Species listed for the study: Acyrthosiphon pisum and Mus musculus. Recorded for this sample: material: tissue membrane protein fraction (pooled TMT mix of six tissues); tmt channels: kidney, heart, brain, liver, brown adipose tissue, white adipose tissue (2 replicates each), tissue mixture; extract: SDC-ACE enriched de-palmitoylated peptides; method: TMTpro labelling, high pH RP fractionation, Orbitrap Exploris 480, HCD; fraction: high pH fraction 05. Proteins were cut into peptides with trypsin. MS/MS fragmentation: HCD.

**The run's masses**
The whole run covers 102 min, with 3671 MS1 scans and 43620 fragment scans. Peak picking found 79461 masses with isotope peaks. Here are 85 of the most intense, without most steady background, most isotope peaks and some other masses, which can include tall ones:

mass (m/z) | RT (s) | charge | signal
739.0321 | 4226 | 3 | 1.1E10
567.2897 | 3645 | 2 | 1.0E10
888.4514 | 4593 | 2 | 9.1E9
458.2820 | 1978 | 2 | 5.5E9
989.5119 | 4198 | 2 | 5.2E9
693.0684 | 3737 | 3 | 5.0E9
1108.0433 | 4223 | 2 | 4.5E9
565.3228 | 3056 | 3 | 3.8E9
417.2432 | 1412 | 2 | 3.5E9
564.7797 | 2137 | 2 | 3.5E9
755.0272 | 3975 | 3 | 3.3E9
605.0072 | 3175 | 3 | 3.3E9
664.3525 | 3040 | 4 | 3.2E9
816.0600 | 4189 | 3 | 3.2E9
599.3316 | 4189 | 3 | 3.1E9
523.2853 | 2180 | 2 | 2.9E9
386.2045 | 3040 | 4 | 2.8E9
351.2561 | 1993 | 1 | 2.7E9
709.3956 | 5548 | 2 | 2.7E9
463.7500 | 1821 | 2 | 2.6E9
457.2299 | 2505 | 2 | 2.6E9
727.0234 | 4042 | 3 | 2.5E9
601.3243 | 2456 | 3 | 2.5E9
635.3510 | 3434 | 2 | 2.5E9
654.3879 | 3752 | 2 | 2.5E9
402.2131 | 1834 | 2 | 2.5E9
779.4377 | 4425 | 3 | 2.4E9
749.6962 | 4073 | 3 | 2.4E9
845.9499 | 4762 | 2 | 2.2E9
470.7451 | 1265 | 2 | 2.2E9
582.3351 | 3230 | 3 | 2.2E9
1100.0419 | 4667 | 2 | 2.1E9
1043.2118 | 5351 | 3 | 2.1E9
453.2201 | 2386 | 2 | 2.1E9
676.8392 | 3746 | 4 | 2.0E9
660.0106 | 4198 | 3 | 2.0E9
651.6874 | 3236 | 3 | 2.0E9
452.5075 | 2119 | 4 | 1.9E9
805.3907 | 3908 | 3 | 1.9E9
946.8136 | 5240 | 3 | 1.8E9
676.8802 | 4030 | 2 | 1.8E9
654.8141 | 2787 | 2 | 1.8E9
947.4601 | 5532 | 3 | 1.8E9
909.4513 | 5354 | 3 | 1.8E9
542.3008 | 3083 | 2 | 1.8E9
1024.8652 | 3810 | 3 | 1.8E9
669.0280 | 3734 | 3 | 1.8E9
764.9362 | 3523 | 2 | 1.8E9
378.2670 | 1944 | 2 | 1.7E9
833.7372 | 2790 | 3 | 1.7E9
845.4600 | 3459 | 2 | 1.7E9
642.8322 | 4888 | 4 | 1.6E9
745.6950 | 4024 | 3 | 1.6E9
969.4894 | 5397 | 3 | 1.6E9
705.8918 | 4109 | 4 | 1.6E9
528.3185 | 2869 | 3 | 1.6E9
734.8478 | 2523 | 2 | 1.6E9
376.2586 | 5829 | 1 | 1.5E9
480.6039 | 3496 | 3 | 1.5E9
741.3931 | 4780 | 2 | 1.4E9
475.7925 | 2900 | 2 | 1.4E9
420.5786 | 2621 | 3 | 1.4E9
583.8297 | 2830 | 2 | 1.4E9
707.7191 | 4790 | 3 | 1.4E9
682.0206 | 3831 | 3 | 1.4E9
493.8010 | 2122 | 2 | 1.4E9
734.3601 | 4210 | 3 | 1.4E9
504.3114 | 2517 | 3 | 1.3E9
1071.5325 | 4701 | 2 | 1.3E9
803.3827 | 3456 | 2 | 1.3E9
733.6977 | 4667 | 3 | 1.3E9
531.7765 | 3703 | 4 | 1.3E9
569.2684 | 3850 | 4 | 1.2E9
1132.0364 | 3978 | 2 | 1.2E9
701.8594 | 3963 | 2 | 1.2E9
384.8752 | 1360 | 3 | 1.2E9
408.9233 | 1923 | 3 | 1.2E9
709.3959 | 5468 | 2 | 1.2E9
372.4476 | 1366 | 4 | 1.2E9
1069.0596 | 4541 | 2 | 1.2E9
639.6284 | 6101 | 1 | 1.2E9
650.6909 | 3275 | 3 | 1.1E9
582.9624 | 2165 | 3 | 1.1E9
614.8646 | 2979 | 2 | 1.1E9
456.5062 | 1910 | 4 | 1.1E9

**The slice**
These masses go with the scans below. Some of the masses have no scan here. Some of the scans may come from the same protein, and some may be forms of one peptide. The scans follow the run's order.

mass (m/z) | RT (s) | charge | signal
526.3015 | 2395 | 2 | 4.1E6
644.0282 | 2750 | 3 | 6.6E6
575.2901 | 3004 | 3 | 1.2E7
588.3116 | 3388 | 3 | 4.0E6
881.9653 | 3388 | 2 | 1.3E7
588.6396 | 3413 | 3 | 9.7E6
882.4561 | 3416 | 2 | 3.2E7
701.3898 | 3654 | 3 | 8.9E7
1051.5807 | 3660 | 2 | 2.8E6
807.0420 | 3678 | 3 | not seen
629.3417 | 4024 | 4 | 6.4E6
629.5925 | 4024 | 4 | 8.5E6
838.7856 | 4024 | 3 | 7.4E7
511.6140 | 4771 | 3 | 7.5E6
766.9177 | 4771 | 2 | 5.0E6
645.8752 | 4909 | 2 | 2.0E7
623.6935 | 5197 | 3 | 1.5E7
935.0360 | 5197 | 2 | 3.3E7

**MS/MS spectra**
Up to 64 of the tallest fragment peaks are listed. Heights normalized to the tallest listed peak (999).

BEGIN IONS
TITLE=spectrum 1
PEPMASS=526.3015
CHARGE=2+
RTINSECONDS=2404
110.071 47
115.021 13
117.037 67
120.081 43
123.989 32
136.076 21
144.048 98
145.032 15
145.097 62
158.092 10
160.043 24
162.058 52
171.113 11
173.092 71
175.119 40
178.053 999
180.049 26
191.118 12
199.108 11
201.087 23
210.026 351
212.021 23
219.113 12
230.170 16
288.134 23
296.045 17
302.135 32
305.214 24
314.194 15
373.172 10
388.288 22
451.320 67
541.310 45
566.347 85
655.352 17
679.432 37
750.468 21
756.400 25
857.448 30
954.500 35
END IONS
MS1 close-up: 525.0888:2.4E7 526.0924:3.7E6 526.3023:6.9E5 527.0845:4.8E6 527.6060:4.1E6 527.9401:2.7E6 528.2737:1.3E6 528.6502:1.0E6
Peptide call: TAEALDK(+304.21) - 75%
From: Long-chain-fatty-acid--CoA ligase 1 (Acsl1, P41216), if the peptide is right
Peak assignments: 566.35: y2; 173.09: b2; 451.32: y1; 145.10: a2; 679.43: y3; 302.14: b3; 305.21: whole tag; 750.47: y4; 373.17: b4

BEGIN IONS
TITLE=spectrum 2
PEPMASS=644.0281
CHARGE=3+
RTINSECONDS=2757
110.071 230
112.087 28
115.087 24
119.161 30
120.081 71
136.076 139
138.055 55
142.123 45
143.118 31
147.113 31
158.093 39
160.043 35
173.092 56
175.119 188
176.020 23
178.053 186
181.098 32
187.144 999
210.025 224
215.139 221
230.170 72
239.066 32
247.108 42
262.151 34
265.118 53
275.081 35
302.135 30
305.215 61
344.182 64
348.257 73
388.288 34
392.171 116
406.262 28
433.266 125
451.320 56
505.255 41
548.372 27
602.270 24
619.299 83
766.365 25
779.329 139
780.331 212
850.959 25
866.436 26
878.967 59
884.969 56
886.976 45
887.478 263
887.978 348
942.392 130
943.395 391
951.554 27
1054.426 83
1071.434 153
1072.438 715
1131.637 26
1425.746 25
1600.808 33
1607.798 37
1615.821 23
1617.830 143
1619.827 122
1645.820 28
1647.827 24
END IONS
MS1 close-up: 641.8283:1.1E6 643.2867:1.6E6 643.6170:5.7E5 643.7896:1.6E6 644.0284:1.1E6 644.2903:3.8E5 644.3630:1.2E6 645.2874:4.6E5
Peptide call: (+304.21)-TVC(+57.02)SNINETK(+304.21)R - 90%
From: Phosphatidylinositol 3,4,5-trisphosphate-dependent Rac exchanger 1 protein (Prex1, Q69ZK0)
Peak assignments: 175.12: y1; 305.22: whole tag; 158.09: y1-17; 406.26: b1; 112.09: imm(R-17); 951.55: y5; 866.44: b5; 1425.75: y9

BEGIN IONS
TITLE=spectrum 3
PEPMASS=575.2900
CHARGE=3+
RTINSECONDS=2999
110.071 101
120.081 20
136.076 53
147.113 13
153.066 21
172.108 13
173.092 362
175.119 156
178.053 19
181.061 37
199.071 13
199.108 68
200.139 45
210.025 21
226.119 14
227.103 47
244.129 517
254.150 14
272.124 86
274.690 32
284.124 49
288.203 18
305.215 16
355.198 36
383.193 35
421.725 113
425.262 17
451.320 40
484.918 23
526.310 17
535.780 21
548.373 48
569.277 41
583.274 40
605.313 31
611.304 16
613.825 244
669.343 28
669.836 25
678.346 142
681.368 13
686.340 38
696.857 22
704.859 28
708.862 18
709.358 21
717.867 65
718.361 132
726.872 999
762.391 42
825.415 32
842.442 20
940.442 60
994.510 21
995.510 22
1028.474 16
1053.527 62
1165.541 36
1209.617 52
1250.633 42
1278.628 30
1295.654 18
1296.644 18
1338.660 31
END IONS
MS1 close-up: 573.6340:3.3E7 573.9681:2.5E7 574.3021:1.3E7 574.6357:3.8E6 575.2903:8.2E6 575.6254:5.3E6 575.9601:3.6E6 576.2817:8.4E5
Peptide call: unassigned

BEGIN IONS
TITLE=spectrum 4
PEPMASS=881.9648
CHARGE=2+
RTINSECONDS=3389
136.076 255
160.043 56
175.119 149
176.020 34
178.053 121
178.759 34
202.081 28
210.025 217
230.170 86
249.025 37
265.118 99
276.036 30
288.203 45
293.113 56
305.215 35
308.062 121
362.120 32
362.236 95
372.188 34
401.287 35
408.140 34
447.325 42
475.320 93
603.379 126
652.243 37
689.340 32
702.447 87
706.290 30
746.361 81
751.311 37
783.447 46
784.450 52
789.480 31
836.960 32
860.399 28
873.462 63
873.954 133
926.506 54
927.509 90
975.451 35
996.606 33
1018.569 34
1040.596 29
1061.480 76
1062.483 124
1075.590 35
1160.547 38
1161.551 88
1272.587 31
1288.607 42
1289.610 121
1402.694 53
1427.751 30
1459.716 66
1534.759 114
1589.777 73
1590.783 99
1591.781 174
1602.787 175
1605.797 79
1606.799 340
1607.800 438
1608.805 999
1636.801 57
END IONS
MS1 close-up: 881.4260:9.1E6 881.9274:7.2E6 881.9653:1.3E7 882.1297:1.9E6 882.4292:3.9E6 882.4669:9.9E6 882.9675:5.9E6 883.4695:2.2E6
Peptide call: (+304.21)-GIQVSNNGPC(+57.02)LGSR - 99%
From: Long-chain-fatty-acid--CoA ligase 1 (Acsl1, P41216)
Peak assignments: 175.12: y1; 603.38: b3; 362.24: b1; 475.32: b2; 702.45: b4; 746.36: y7; 1061.48: y10; 447.33: a2; 1288.61: y12; 1160.55: y11; 305.22: whole tag; 689.34: y6; 789.48: b5; 860.40: y8

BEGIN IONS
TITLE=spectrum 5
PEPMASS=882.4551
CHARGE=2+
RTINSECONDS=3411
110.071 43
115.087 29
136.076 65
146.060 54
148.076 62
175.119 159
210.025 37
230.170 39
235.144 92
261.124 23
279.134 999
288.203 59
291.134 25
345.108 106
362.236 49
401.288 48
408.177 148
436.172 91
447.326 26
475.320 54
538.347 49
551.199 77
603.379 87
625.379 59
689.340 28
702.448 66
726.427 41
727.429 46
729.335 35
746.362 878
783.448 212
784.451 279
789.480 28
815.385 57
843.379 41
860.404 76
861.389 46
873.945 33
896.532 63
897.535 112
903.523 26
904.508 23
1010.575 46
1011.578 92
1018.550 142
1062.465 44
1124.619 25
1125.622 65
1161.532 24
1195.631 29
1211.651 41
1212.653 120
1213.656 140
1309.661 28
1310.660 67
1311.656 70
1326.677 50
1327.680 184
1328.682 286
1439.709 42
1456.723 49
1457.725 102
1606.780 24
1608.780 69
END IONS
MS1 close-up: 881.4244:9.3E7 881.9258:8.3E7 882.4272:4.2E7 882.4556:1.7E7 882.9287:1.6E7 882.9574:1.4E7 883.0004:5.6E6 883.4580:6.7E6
Compared with scan 4, this peptide measures about 0.98 Da heavier. Recurring here: that scan's b1, b2, b3, b4, b5, y1, y6 and y7. Shifted by that mass: scan 4's y8 to 861.39, y10 to 1062.47, y11 to 1161.53.
Peptide call: (+304.21)-GIQVSNN(+0.98)GPC(+57.02)LGSR - 95%
From: Long-chain-fatty-acid--CoA ligase 1 (Acsl1, P41216)
Peak assignments: 746.36: y7; 175.12: y1; 1018.55: b7; 603.38: b3; 702.45: b4; 475.32: b2; 362.24: b1; 861.39: y8; 1062.47: y10; 843.38: y8-18; 729.34: y7-17; 873.95: precursor-17(2+); 789.48: b5; 689.34: y6; 903.52: b6; 447.33: a2; 1161.53: y11

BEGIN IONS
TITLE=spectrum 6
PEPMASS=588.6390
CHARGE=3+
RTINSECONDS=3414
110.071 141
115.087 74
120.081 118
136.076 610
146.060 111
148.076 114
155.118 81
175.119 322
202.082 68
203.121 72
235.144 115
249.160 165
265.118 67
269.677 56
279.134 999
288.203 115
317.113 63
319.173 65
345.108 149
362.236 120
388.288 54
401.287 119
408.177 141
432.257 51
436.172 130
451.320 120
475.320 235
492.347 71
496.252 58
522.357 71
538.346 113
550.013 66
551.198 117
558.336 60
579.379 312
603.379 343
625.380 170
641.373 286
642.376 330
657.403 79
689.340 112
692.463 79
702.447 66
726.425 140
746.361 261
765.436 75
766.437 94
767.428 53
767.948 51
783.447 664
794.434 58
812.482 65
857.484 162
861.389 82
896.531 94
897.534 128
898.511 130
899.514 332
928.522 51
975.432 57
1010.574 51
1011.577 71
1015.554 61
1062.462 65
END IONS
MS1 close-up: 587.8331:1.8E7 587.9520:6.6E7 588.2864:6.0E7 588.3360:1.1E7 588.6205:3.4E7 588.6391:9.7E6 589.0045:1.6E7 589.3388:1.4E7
Same neutral mass as scan 5, at another charge and at about the same time. Shared peaks include that scan's b2, b3, b4, y1, y6, y7, y8 and y10.
Peptide call: (+304.21)-GIQVSNN(+0.98)GPC(+57.02)LGSR - 98%
From: Long-chain-fatty-acid--CoA ligase 1 (Acsl1, P41216)
Peak assignments: 603.38: b3; 175.12: y1; 746.36: y7; 475.32: b2; 362.24: b1; 689.34: y6; 861.39: y8; 702.45: b4; 1062.46: y10; 319.17: y3; 975.43: y9; 432.26: y4

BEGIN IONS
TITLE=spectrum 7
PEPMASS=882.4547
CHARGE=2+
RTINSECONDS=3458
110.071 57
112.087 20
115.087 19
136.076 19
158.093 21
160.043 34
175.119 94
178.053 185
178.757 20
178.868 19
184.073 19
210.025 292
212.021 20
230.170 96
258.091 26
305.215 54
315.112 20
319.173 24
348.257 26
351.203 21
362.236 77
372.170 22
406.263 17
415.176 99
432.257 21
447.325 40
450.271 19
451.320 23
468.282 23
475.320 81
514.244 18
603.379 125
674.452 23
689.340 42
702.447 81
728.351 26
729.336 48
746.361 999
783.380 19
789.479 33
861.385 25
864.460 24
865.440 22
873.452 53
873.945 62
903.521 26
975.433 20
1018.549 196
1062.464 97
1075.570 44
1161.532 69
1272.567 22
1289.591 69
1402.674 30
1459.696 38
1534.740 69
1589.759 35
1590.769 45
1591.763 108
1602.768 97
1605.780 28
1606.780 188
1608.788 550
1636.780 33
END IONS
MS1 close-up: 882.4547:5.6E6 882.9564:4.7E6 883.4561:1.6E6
The same neutral mass as scan 6, at another charge. Recurring here: that scan's y1, y3, y4, y6, y7, y8, y9 and y10.
Peptide call: (+304.21)-GIQVSNN(+0.98)GPC(+57.02)LGSR - 99%
From: Long-chain-fatty-acid--CoA ligase 1 (Acsl1, P41216)
Peak assignments: 746.36: y7; 1018.55: b7; 603.38: b3; 1062.46: y10; 175.12: y1; 475.32: b2; 702.45: b4; 362.24: b1; 1161.53: y11; 1289.59: y12; 873.95: precursor-17(2+); 305.22: whole tag; 873.45: precursor-18(2+); 729.34: y7-17; 1075.57: b8; 689.34: y6; 447.33: a2; 789.48: b5; 1402.67: y13; 903.52: b6; 728.35: y7-18; 258.09: internal-PC(+57.02); 861.39: y8; 319.17: y3; 674.45: a4; 1272.57: y12-17; 158.09: y1-17; 432.26: y4; 975.43: y9; 315.11: internal-GPC(+57.02); 112.09: imm(R-17)

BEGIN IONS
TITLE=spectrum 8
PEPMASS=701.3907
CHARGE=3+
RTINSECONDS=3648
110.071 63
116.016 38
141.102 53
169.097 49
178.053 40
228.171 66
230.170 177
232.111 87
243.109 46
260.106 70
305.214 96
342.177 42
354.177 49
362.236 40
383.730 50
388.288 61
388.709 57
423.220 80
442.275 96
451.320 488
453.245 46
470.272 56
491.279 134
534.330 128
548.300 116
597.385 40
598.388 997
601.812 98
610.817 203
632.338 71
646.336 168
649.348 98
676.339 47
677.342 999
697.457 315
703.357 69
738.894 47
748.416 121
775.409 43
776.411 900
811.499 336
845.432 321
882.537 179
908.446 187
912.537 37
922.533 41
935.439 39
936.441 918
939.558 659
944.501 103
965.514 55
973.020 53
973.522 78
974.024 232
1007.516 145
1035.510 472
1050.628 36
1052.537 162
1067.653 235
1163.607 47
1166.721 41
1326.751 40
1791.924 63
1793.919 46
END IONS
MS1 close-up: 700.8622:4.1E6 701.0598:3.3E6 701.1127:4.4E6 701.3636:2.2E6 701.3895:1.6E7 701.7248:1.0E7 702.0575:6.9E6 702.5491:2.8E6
Peptide call: GEGEVC(+57.02)VK(+304.21)GANVFK(+304.21) - 90%
From: Long-chain-fatty-acid--CoA ligase 1 (Acsl1, P41216)
Peak assignments: 598.39: y2; 939.56: y6; 451.32: y1; 811.50: y4; 697.46: y3; 610.82: b9(2+); 882.54: y5; 646.34: b10(2+); 601.81: b9-18(2+); 305.21: whole tag; 703.36: b11(2+); 1163.61: b8; 243.11: internal-GAN; 342.18: internal-GANV; 922.53: y6-17

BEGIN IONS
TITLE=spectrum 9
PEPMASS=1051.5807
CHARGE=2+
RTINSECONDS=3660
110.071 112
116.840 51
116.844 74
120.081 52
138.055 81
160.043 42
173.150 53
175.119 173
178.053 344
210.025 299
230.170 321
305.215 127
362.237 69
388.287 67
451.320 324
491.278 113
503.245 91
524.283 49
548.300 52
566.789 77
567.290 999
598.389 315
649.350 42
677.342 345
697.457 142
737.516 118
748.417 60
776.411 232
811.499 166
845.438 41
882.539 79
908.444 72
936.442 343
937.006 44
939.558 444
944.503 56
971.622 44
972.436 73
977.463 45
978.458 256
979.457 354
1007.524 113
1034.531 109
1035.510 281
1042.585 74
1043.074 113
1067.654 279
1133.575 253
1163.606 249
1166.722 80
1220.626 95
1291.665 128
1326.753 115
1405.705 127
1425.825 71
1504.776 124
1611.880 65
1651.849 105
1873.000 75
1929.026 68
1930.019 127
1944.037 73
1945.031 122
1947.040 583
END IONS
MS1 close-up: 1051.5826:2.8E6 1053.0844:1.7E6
Same neutral mass as scan 8, at another charge and at about the same time. The peaks in common include that scan's b8, y1, y2, y3, y4, y5 and y6.
Peptide call: GEGEVC(+57.02)VK(+304.21)GANVFK(+304.21) - 80%
From: Long-chain-fatty-acid--CoA ligase 1 (Acsl1, P41216), if the peptide is right
Peak assignments: 939.56: y6; 451.32: y1; 598.39: y2; 1163.61: b8; 811.50: y4; 697.46: y3; 1291.67: b10; 1405.71: b11; 305.22: whole tag; 1504.78: b12; 1043.07: precursor-17(2+); 1651.85: b13; 1220.63: b9; 882.54: y5; 1042.59: precursor-18(2+); 120.08: imm(F)

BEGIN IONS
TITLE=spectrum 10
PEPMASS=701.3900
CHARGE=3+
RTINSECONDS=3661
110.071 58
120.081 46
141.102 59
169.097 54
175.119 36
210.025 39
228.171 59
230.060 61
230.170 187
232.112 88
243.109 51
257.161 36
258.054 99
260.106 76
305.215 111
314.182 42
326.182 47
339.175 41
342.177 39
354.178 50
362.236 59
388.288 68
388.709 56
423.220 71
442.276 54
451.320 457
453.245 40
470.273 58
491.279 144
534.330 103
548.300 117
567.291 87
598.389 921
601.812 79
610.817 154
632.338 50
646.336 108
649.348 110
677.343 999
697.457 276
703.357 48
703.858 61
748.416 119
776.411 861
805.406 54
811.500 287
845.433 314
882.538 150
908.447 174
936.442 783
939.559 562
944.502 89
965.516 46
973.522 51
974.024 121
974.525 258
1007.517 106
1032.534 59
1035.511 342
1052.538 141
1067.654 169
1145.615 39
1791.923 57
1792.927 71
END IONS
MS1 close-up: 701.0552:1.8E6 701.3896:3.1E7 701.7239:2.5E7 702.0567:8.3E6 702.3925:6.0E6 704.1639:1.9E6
The same precursor as scan 8 and at about the same time. Recurring here: scan 8's b10(2+), b11(2+), y1, y2, y3, y4, y5 and y6.
Peptide call: GEGEVC(+57.02)VK(+304.21)GANVFK(+304.21) - 90%
From: Long-chain-fatty-acid--CoA ligase 1 (Acsl1, P41216)
Peak assignments: 598.39: y2; 939.56: y6; 451.32: y1; 811.50: y4; 697.46: y3; 610.82: b9(2+); 882.54: y5; 305.22: whole tag; 646.34: b10(2+); 601.81: b9-18(2+); 703.86: b11(2+)+i; 243.11: internal-GAN; 703.36: b11(2+); 120.08: imm(F); 342.18: internal-GANV

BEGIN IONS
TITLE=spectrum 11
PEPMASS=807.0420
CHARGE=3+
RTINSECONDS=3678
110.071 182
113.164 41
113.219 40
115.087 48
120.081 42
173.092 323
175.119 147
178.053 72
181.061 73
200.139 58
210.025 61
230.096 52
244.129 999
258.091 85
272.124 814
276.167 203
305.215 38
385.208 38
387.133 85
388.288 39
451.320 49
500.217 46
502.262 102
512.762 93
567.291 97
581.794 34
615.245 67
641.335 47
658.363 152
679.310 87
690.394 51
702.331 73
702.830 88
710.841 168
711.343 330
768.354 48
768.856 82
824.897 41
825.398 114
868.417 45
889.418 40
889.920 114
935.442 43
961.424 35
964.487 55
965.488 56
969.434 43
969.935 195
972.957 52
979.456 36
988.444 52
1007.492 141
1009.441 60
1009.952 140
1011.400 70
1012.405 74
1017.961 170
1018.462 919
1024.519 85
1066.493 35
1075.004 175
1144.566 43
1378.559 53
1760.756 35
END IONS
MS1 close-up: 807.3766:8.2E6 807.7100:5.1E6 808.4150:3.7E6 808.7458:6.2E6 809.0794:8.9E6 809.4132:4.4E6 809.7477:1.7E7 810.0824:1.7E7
Peptide call: unidentified

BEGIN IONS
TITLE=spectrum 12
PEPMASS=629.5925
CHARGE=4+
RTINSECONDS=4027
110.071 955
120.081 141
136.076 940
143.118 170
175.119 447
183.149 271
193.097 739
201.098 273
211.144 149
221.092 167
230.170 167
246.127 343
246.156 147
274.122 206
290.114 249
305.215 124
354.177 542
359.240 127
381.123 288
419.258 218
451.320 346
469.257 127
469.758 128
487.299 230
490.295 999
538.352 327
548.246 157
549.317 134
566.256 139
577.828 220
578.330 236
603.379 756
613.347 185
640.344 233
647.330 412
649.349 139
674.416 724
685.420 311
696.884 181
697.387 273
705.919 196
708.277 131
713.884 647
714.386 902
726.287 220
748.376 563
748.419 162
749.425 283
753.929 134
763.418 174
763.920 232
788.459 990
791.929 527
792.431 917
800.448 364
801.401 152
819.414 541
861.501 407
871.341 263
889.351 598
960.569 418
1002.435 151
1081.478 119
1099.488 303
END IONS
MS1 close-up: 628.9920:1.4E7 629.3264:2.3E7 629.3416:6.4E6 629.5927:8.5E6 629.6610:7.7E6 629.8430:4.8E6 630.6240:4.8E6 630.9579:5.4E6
Peptide call: (+304.21)-AGESVLVHGASGGVGLATC(+57.02)QIAR selected as M+1 - 99%
From: Quinone oxidoreductase (Cryz, P47199)
Peak assignments: 110.07: imm(H); 792.43: b15(2+)+i; 714.39: b13(2+)+i; 713.88: b13(2+); 748.38: y6; 819.41: y7; 791.93: b15(2+); 175.12: y1; 960.57: b7; 647.33: y5; 861.50: b6; 749.43: b5+i; 578.33: b9(2+)+i; 763.92: b14(2+)+i; 487.30: y4; 577.83: b9(2+); 613.35: b10(2+); 763.42: b14(2+); 748.42: b5; 801.40: y7-18; 246.16: y2; 649.35: b4; 549.32: b8(2+); 359.24: y3; 305.22: whole tag

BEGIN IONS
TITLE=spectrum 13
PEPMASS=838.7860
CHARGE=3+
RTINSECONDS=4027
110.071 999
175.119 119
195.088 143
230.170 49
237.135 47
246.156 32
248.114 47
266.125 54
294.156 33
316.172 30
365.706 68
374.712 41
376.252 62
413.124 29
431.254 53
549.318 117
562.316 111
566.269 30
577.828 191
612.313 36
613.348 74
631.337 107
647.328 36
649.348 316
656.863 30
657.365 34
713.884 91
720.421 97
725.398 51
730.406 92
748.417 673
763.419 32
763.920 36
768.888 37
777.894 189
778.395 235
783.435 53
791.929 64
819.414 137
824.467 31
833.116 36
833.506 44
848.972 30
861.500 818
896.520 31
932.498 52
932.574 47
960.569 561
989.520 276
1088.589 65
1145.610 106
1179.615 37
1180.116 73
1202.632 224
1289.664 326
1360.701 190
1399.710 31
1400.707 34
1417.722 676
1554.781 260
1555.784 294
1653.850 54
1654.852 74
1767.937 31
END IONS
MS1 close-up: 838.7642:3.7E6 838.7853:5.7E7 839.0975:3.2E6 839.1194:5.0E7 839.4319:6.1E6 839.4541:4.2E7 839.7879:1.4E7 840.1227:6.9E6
Peptide call: (+304.21)-AGESVLVHGASGGVGLATC(+57.02)QIAR - 99%
From: Quinone oxidoreductase (Cryz, P47199)
Peak assignments: 110.07: imm(H); 861.50: b6; 1417.72: y15; 748.42: b5; 960.57: b7; 1289.66: y13; 649.35: b4; 1555.78: y16+i; 989.52: y9; 1554.78: y16; 778.40: y16(2+)+i; 1202.63: y12; 577.83: b9(2+); 1360.70: y14; 777.89: y16(2+); 195.09: internal-HG; 819.41: y7; 175.12: y1; 549.32: b8(2+); 562.32: b3; 631.34: b4-18; 1145.61: y11; 720.42: a5; 730.41: b5-18; 713.88: b13(2+); 1654.85: y17+i; 613.35: b10(2+); 1088.59: y10; 791.93: b15(2+); 376.25: b1; 1653.85: y17; 266.13: internal-HGA; 932.50: y8; 237.14: internal-VH; 932.57: a7; 833.51: a6; 768.89: y16-18(2+); 763.92: b14(2+)+i; 647.33: y5; 833.12: precursor-17(3+); 1400.71: y15-17; 657.37: b11(2+)+i; 294.16: internal-VHG; 763.42: b14(2+); 246.16: y2; 1399.71: y15-18; 656.86: b11(2+)

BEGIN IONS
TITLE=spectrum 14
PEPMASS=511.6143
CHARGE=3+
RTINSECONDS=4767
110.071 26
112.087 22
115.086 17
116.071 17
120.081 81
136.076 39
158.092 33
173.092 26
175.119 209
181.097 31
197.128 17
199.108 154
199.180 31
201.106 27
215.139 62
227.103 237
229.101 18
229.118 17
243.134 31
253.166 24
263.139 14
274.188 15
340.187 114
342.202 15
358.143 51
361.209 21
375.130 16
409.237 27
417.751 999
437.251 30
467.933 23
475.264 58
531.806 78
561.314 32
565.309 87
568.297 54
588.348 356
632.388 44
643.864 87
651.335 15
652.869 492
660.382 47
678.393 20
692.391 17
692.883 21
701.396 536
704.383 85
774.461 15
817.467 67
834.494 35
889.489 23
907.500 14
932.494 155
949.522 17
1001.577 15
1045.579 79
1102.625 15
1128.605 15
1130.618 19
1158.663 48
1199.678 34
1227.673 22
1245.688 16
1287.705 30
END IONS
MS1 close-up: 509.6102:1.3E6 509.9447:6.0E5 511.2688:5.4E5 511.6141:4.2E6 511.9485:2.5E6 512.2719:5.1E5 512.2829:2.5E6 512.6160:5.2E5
Peptide call: MPELIDIRQYVR - 99%
From: Long-chain-fatty-acid--CoA ligase 1 (Acsl1, P41216)
Peak assignments: 417.75: y6(2+); 701.40: y11(2+); 652.87: y10(2+); 588.35: y9(2+); 227.10: internal-PE; 175.12: y1; 932.49: y7-17; 199.11: internal-PE-28; 340.19: internal-PEL; 643.86: y10-18(2+); 565.31: y4; 704.38: y5-17; 1045.58: y8-17; 531.81: y8(2+); 817.47: y6-17; 215.14: internal-EL-28; 475.26: y7(2+); 568.30: internal-PELID; 358.14: b3; 1158.66: y9-17; 136.08: imm(Y); 834.49: y6; 158.09: y1-17; 561.31: internal-IRQY; 243.13: internal-EL; 437.25: y3; 1287.71: y10-17; 409.24: y6-17(2+); 201.11: a2; 467.93: y11(3+); 112.09: imm(R-17); 692.88: y11-17(2+); 361.21: y5(2+); 229.10: b2; 692.39: y11-18(2+); 949.52: y7; 229.12: internal-ID; 274.19: y2; 342.20: internal-LID; 263.14: internal-YV

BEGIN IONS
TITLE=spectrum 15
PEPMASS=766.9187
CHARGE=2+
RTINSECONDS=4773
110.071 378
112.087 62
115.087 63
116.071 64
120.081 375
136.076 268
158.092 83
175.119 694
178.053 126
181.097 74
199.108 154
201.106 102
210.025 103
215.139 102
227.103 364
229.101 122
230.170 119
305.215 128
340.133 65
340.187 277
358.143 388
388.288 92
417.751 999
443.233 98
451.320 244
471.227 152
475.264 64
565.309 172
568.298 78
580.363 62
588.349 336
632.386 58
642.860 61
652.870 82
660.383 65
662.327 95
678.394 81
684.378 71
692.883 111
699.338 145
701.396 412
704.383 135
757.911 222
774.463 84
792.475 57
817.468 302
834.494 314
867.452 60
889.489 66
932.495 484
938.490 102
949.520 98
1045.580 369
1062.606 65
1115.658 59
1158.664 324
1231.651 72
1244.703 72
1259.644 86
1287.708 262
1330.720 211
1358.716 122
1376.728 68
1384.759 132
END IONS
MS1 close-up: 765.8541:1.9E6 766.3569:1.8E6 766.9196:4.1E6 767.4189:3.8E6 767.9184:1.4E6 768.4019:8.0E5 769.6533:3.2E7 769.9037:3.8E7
The same neutral mass as scan 14, in a different charge state and at about the same time. Recurring here: that scan's y4, y6, y6(2+), y7, y7(2+), y9(2+), y10(2+) and y11(2+).
Peptide call: MPELIDIRQYVR - 99%
From: Long-chain-fatty-acid--CoA ligase 1 (Acsl1, P41216)
Peak assignments: 417.75: y6(2+); 175.12: y1; 932.50: y7-17; 701.40: y11(2+); 358.14: b3; 1045.58: y8-17; 227.10: internal-PE; 588.35: y9(2+); 1158.66: y9-17; 834.49: y6; 817.47: y6-17; 340.19: internal-PEL; 136.08: imm(Y); 1287.71: y10-17; 757.91: precursor-18(2+); 1330.72: a11; 565.31: y4; 199.11: internal-PE-28; 471.23: b4; 699.34: b6; 704.38: y5-17; 1384.76: y11-17; 1358.72: b11; 229.10: b2; 692.88: y11-17(2+); 201.11: a2; 443.23: a4; 949.52: y7; 1259.64: b10; 158.09: y1-17; 652.87: y10(2+); 568.30: internal-PELID; 1231.65: a10; 340.13: b3-18; 1062.61: y8; 475.26: y7(2+); 112.09: imm(R-17)

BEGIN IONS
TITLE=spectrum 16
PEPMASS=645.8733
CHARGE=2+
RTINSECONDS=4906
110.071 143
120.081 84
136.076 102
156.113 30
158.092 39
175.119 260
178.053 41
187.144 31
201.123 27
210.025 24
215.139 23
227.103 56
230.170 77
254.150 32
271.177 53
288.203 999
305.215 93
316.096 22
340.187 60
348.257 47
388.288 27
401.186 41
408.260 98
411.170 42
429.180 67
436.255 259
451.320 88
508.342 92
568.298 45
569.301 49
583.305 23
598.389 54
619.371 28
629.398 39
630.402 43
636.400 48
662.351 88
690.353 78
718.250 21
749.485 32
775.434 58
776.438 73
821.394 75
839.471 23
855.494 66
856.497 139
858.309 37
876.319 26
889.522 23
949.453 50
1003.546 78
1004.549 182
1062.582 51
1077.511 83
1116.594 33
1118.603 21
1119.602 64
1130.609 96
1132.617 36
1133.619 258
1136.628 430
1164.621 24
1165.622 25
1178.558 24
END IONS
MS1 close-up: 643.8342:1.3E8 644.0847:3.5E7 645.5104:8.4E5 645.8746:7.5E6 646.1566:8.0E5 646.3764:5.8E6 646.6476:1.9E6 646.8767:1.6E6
Peptide call: (+304.21)-MPELIDIR - 95%
From: Long-chain-fatty-acid--CoA ligase 1 (Acsl1, P41216)
Peak assignments: 288.20: y2; 175.12: y1; 436.26: b1; 408.26: a1; 305.22: whole tag; 662.35: b3; 1003.55: b6; 855.49: y7; 340.19: internal-PEL; 775.43: b4; 271.18: y2-17; 568.30: internal-PELID; 158.09: y1-17; 629.40: y5

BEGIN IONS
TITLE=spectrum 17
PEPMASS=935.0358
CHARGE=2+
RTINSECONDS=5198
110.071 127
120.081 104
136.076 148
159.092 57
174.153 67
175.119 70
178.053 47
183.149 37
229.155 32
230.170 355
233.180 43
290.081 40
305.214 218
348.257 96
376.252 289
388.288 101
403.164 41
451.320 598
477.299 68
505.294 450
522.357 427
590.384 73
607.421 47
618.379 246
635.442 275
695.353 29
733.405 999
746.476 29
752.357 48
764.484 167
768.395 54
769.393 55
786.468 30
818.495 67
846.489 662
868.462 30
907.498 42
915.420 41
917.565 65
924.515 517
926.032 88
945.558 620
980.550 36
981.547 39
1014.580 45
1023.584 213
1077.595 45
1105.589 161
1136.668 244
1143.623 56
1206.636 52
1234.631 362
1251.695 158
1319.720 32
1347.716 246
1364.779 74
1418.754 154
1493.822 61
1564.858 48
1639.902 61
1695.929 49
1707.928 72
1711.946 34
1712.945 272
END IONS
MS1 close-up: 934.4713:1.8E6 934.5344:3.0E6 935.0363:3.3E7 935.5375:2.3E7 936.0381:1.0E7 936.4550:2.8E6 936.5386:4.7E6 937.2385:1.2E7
Peptide call: (+304.21)-AEIDLVC(+57.02)ELAK(+304.21) - 99%
From: Monofunctional C1-tetrahydrofolate synthase, mitochondrial (Mthfd1l, Q3V3R1)
Peak assignments: 733.41: b4; 846.49: b5; 945.56: b6; 451.32: y1; 924.52: y5; 505.29: b2; 522.36: y2; 1234.63: b8; 376.25: b1; 635.44: y3; 1347.72: b9; 618.38: b3; 1136.67: y7; 305.21: whole tag; 1023.58: y6; 764.48: y4; 1105.59: b7; 1251.70: y8; 1418.75: b10; 348.26: a1; 926.03: precursor-18(2+); 1364.78: y9; 590.38: a3; 477.30: a2; 818.50: a5; 917.57: a6; 1493.82: y10; 1206.64: a8; 1077.60: a7; 403.16: internal-C(+57.02)EL; 290.08: internal-C(+57.02)E; 1319.72: a9; 746.48: y4-18

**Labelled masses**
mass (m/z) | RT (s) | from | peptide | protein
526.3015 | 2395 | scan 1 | TAEALDK(+304.21) (uncertain) | Acsl1, if the peptide is right
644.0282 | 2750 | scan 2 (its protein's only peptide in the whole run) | (+304.21)-TVC(+57.02)SNINETK(+304.21)R | Prex1 (rests on one peptide)
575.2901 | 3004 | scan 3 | unassigned | -
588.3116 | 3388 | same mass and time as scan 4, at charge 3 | (+304.21)-GIQVSNNGPC(+57.02)LGSR | Acsl1
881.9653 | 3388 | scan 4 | (+304.21)-GIQVSNNGPC(+57.02)LGSR | Acsl1
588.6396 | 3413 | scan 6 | (+304.21)-GIQVSNN(+0.98)GPC(+57.02)LGSR | Acsl1
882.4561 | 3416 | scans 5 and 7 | (+304.21)-GIQVSNN(+0.98)GPC(+57.02)LGSR | Acsl1
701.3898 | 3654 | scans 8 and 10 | GEGEVC(+57.02)VK(+304.21)GANVFK(+304.21) | Acsl1
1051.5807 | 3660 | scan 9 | GEGEVC(+57.02)VK(+304.21)GANVFK(+304.21) (uncertain) | Acsl1, if the peptide is right
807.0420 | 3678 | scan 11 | unassigned | -
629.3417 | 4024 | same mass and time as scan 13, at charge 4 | (+304.21)-AGESVLVHGASGGVGLATC(+57.02)QIAR | Cryz
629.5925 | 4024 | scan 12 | (+304.21)-AGESVLVHGASGGVGLATC(+57.02)QIAR selected as M+1 | Cryz
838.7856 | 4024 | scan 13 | (+304.21)-AGESVLVHGASGGVGLATC(+57.02)QIAR | Cryz
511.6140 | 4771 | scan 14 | MPELIDIRQYVR | Acsl1
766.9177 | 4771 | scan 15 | MPELIDIRQYVR | Acsl1
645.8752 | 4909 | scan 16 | (+304.21)-MPELIDIR | Acsl1
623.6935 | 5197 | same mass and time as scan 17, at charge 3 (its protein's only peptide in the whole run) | (+304.21)-AEIDLVC(+57.02)ELAK(+304.21) | Mthfd1l (rests on one peptide)
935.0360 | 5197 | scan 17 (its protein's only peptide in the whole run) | (+304.21)-AEIDLVC(+57.02)ELAK(+304.21) | Mthfd1l (rests on one peptide)

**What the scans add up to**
- Scans 4, 5, 6, 7, 8, 10, 14, 15 and 16: 4 peptides of Long-chain-fatty-acid--CoA ligase 1 (Acsl1, P41216). These scans cover residues 12-23, 100-113 and 505-518 of its 699 residues. Scans 1 and 9 may belong here too.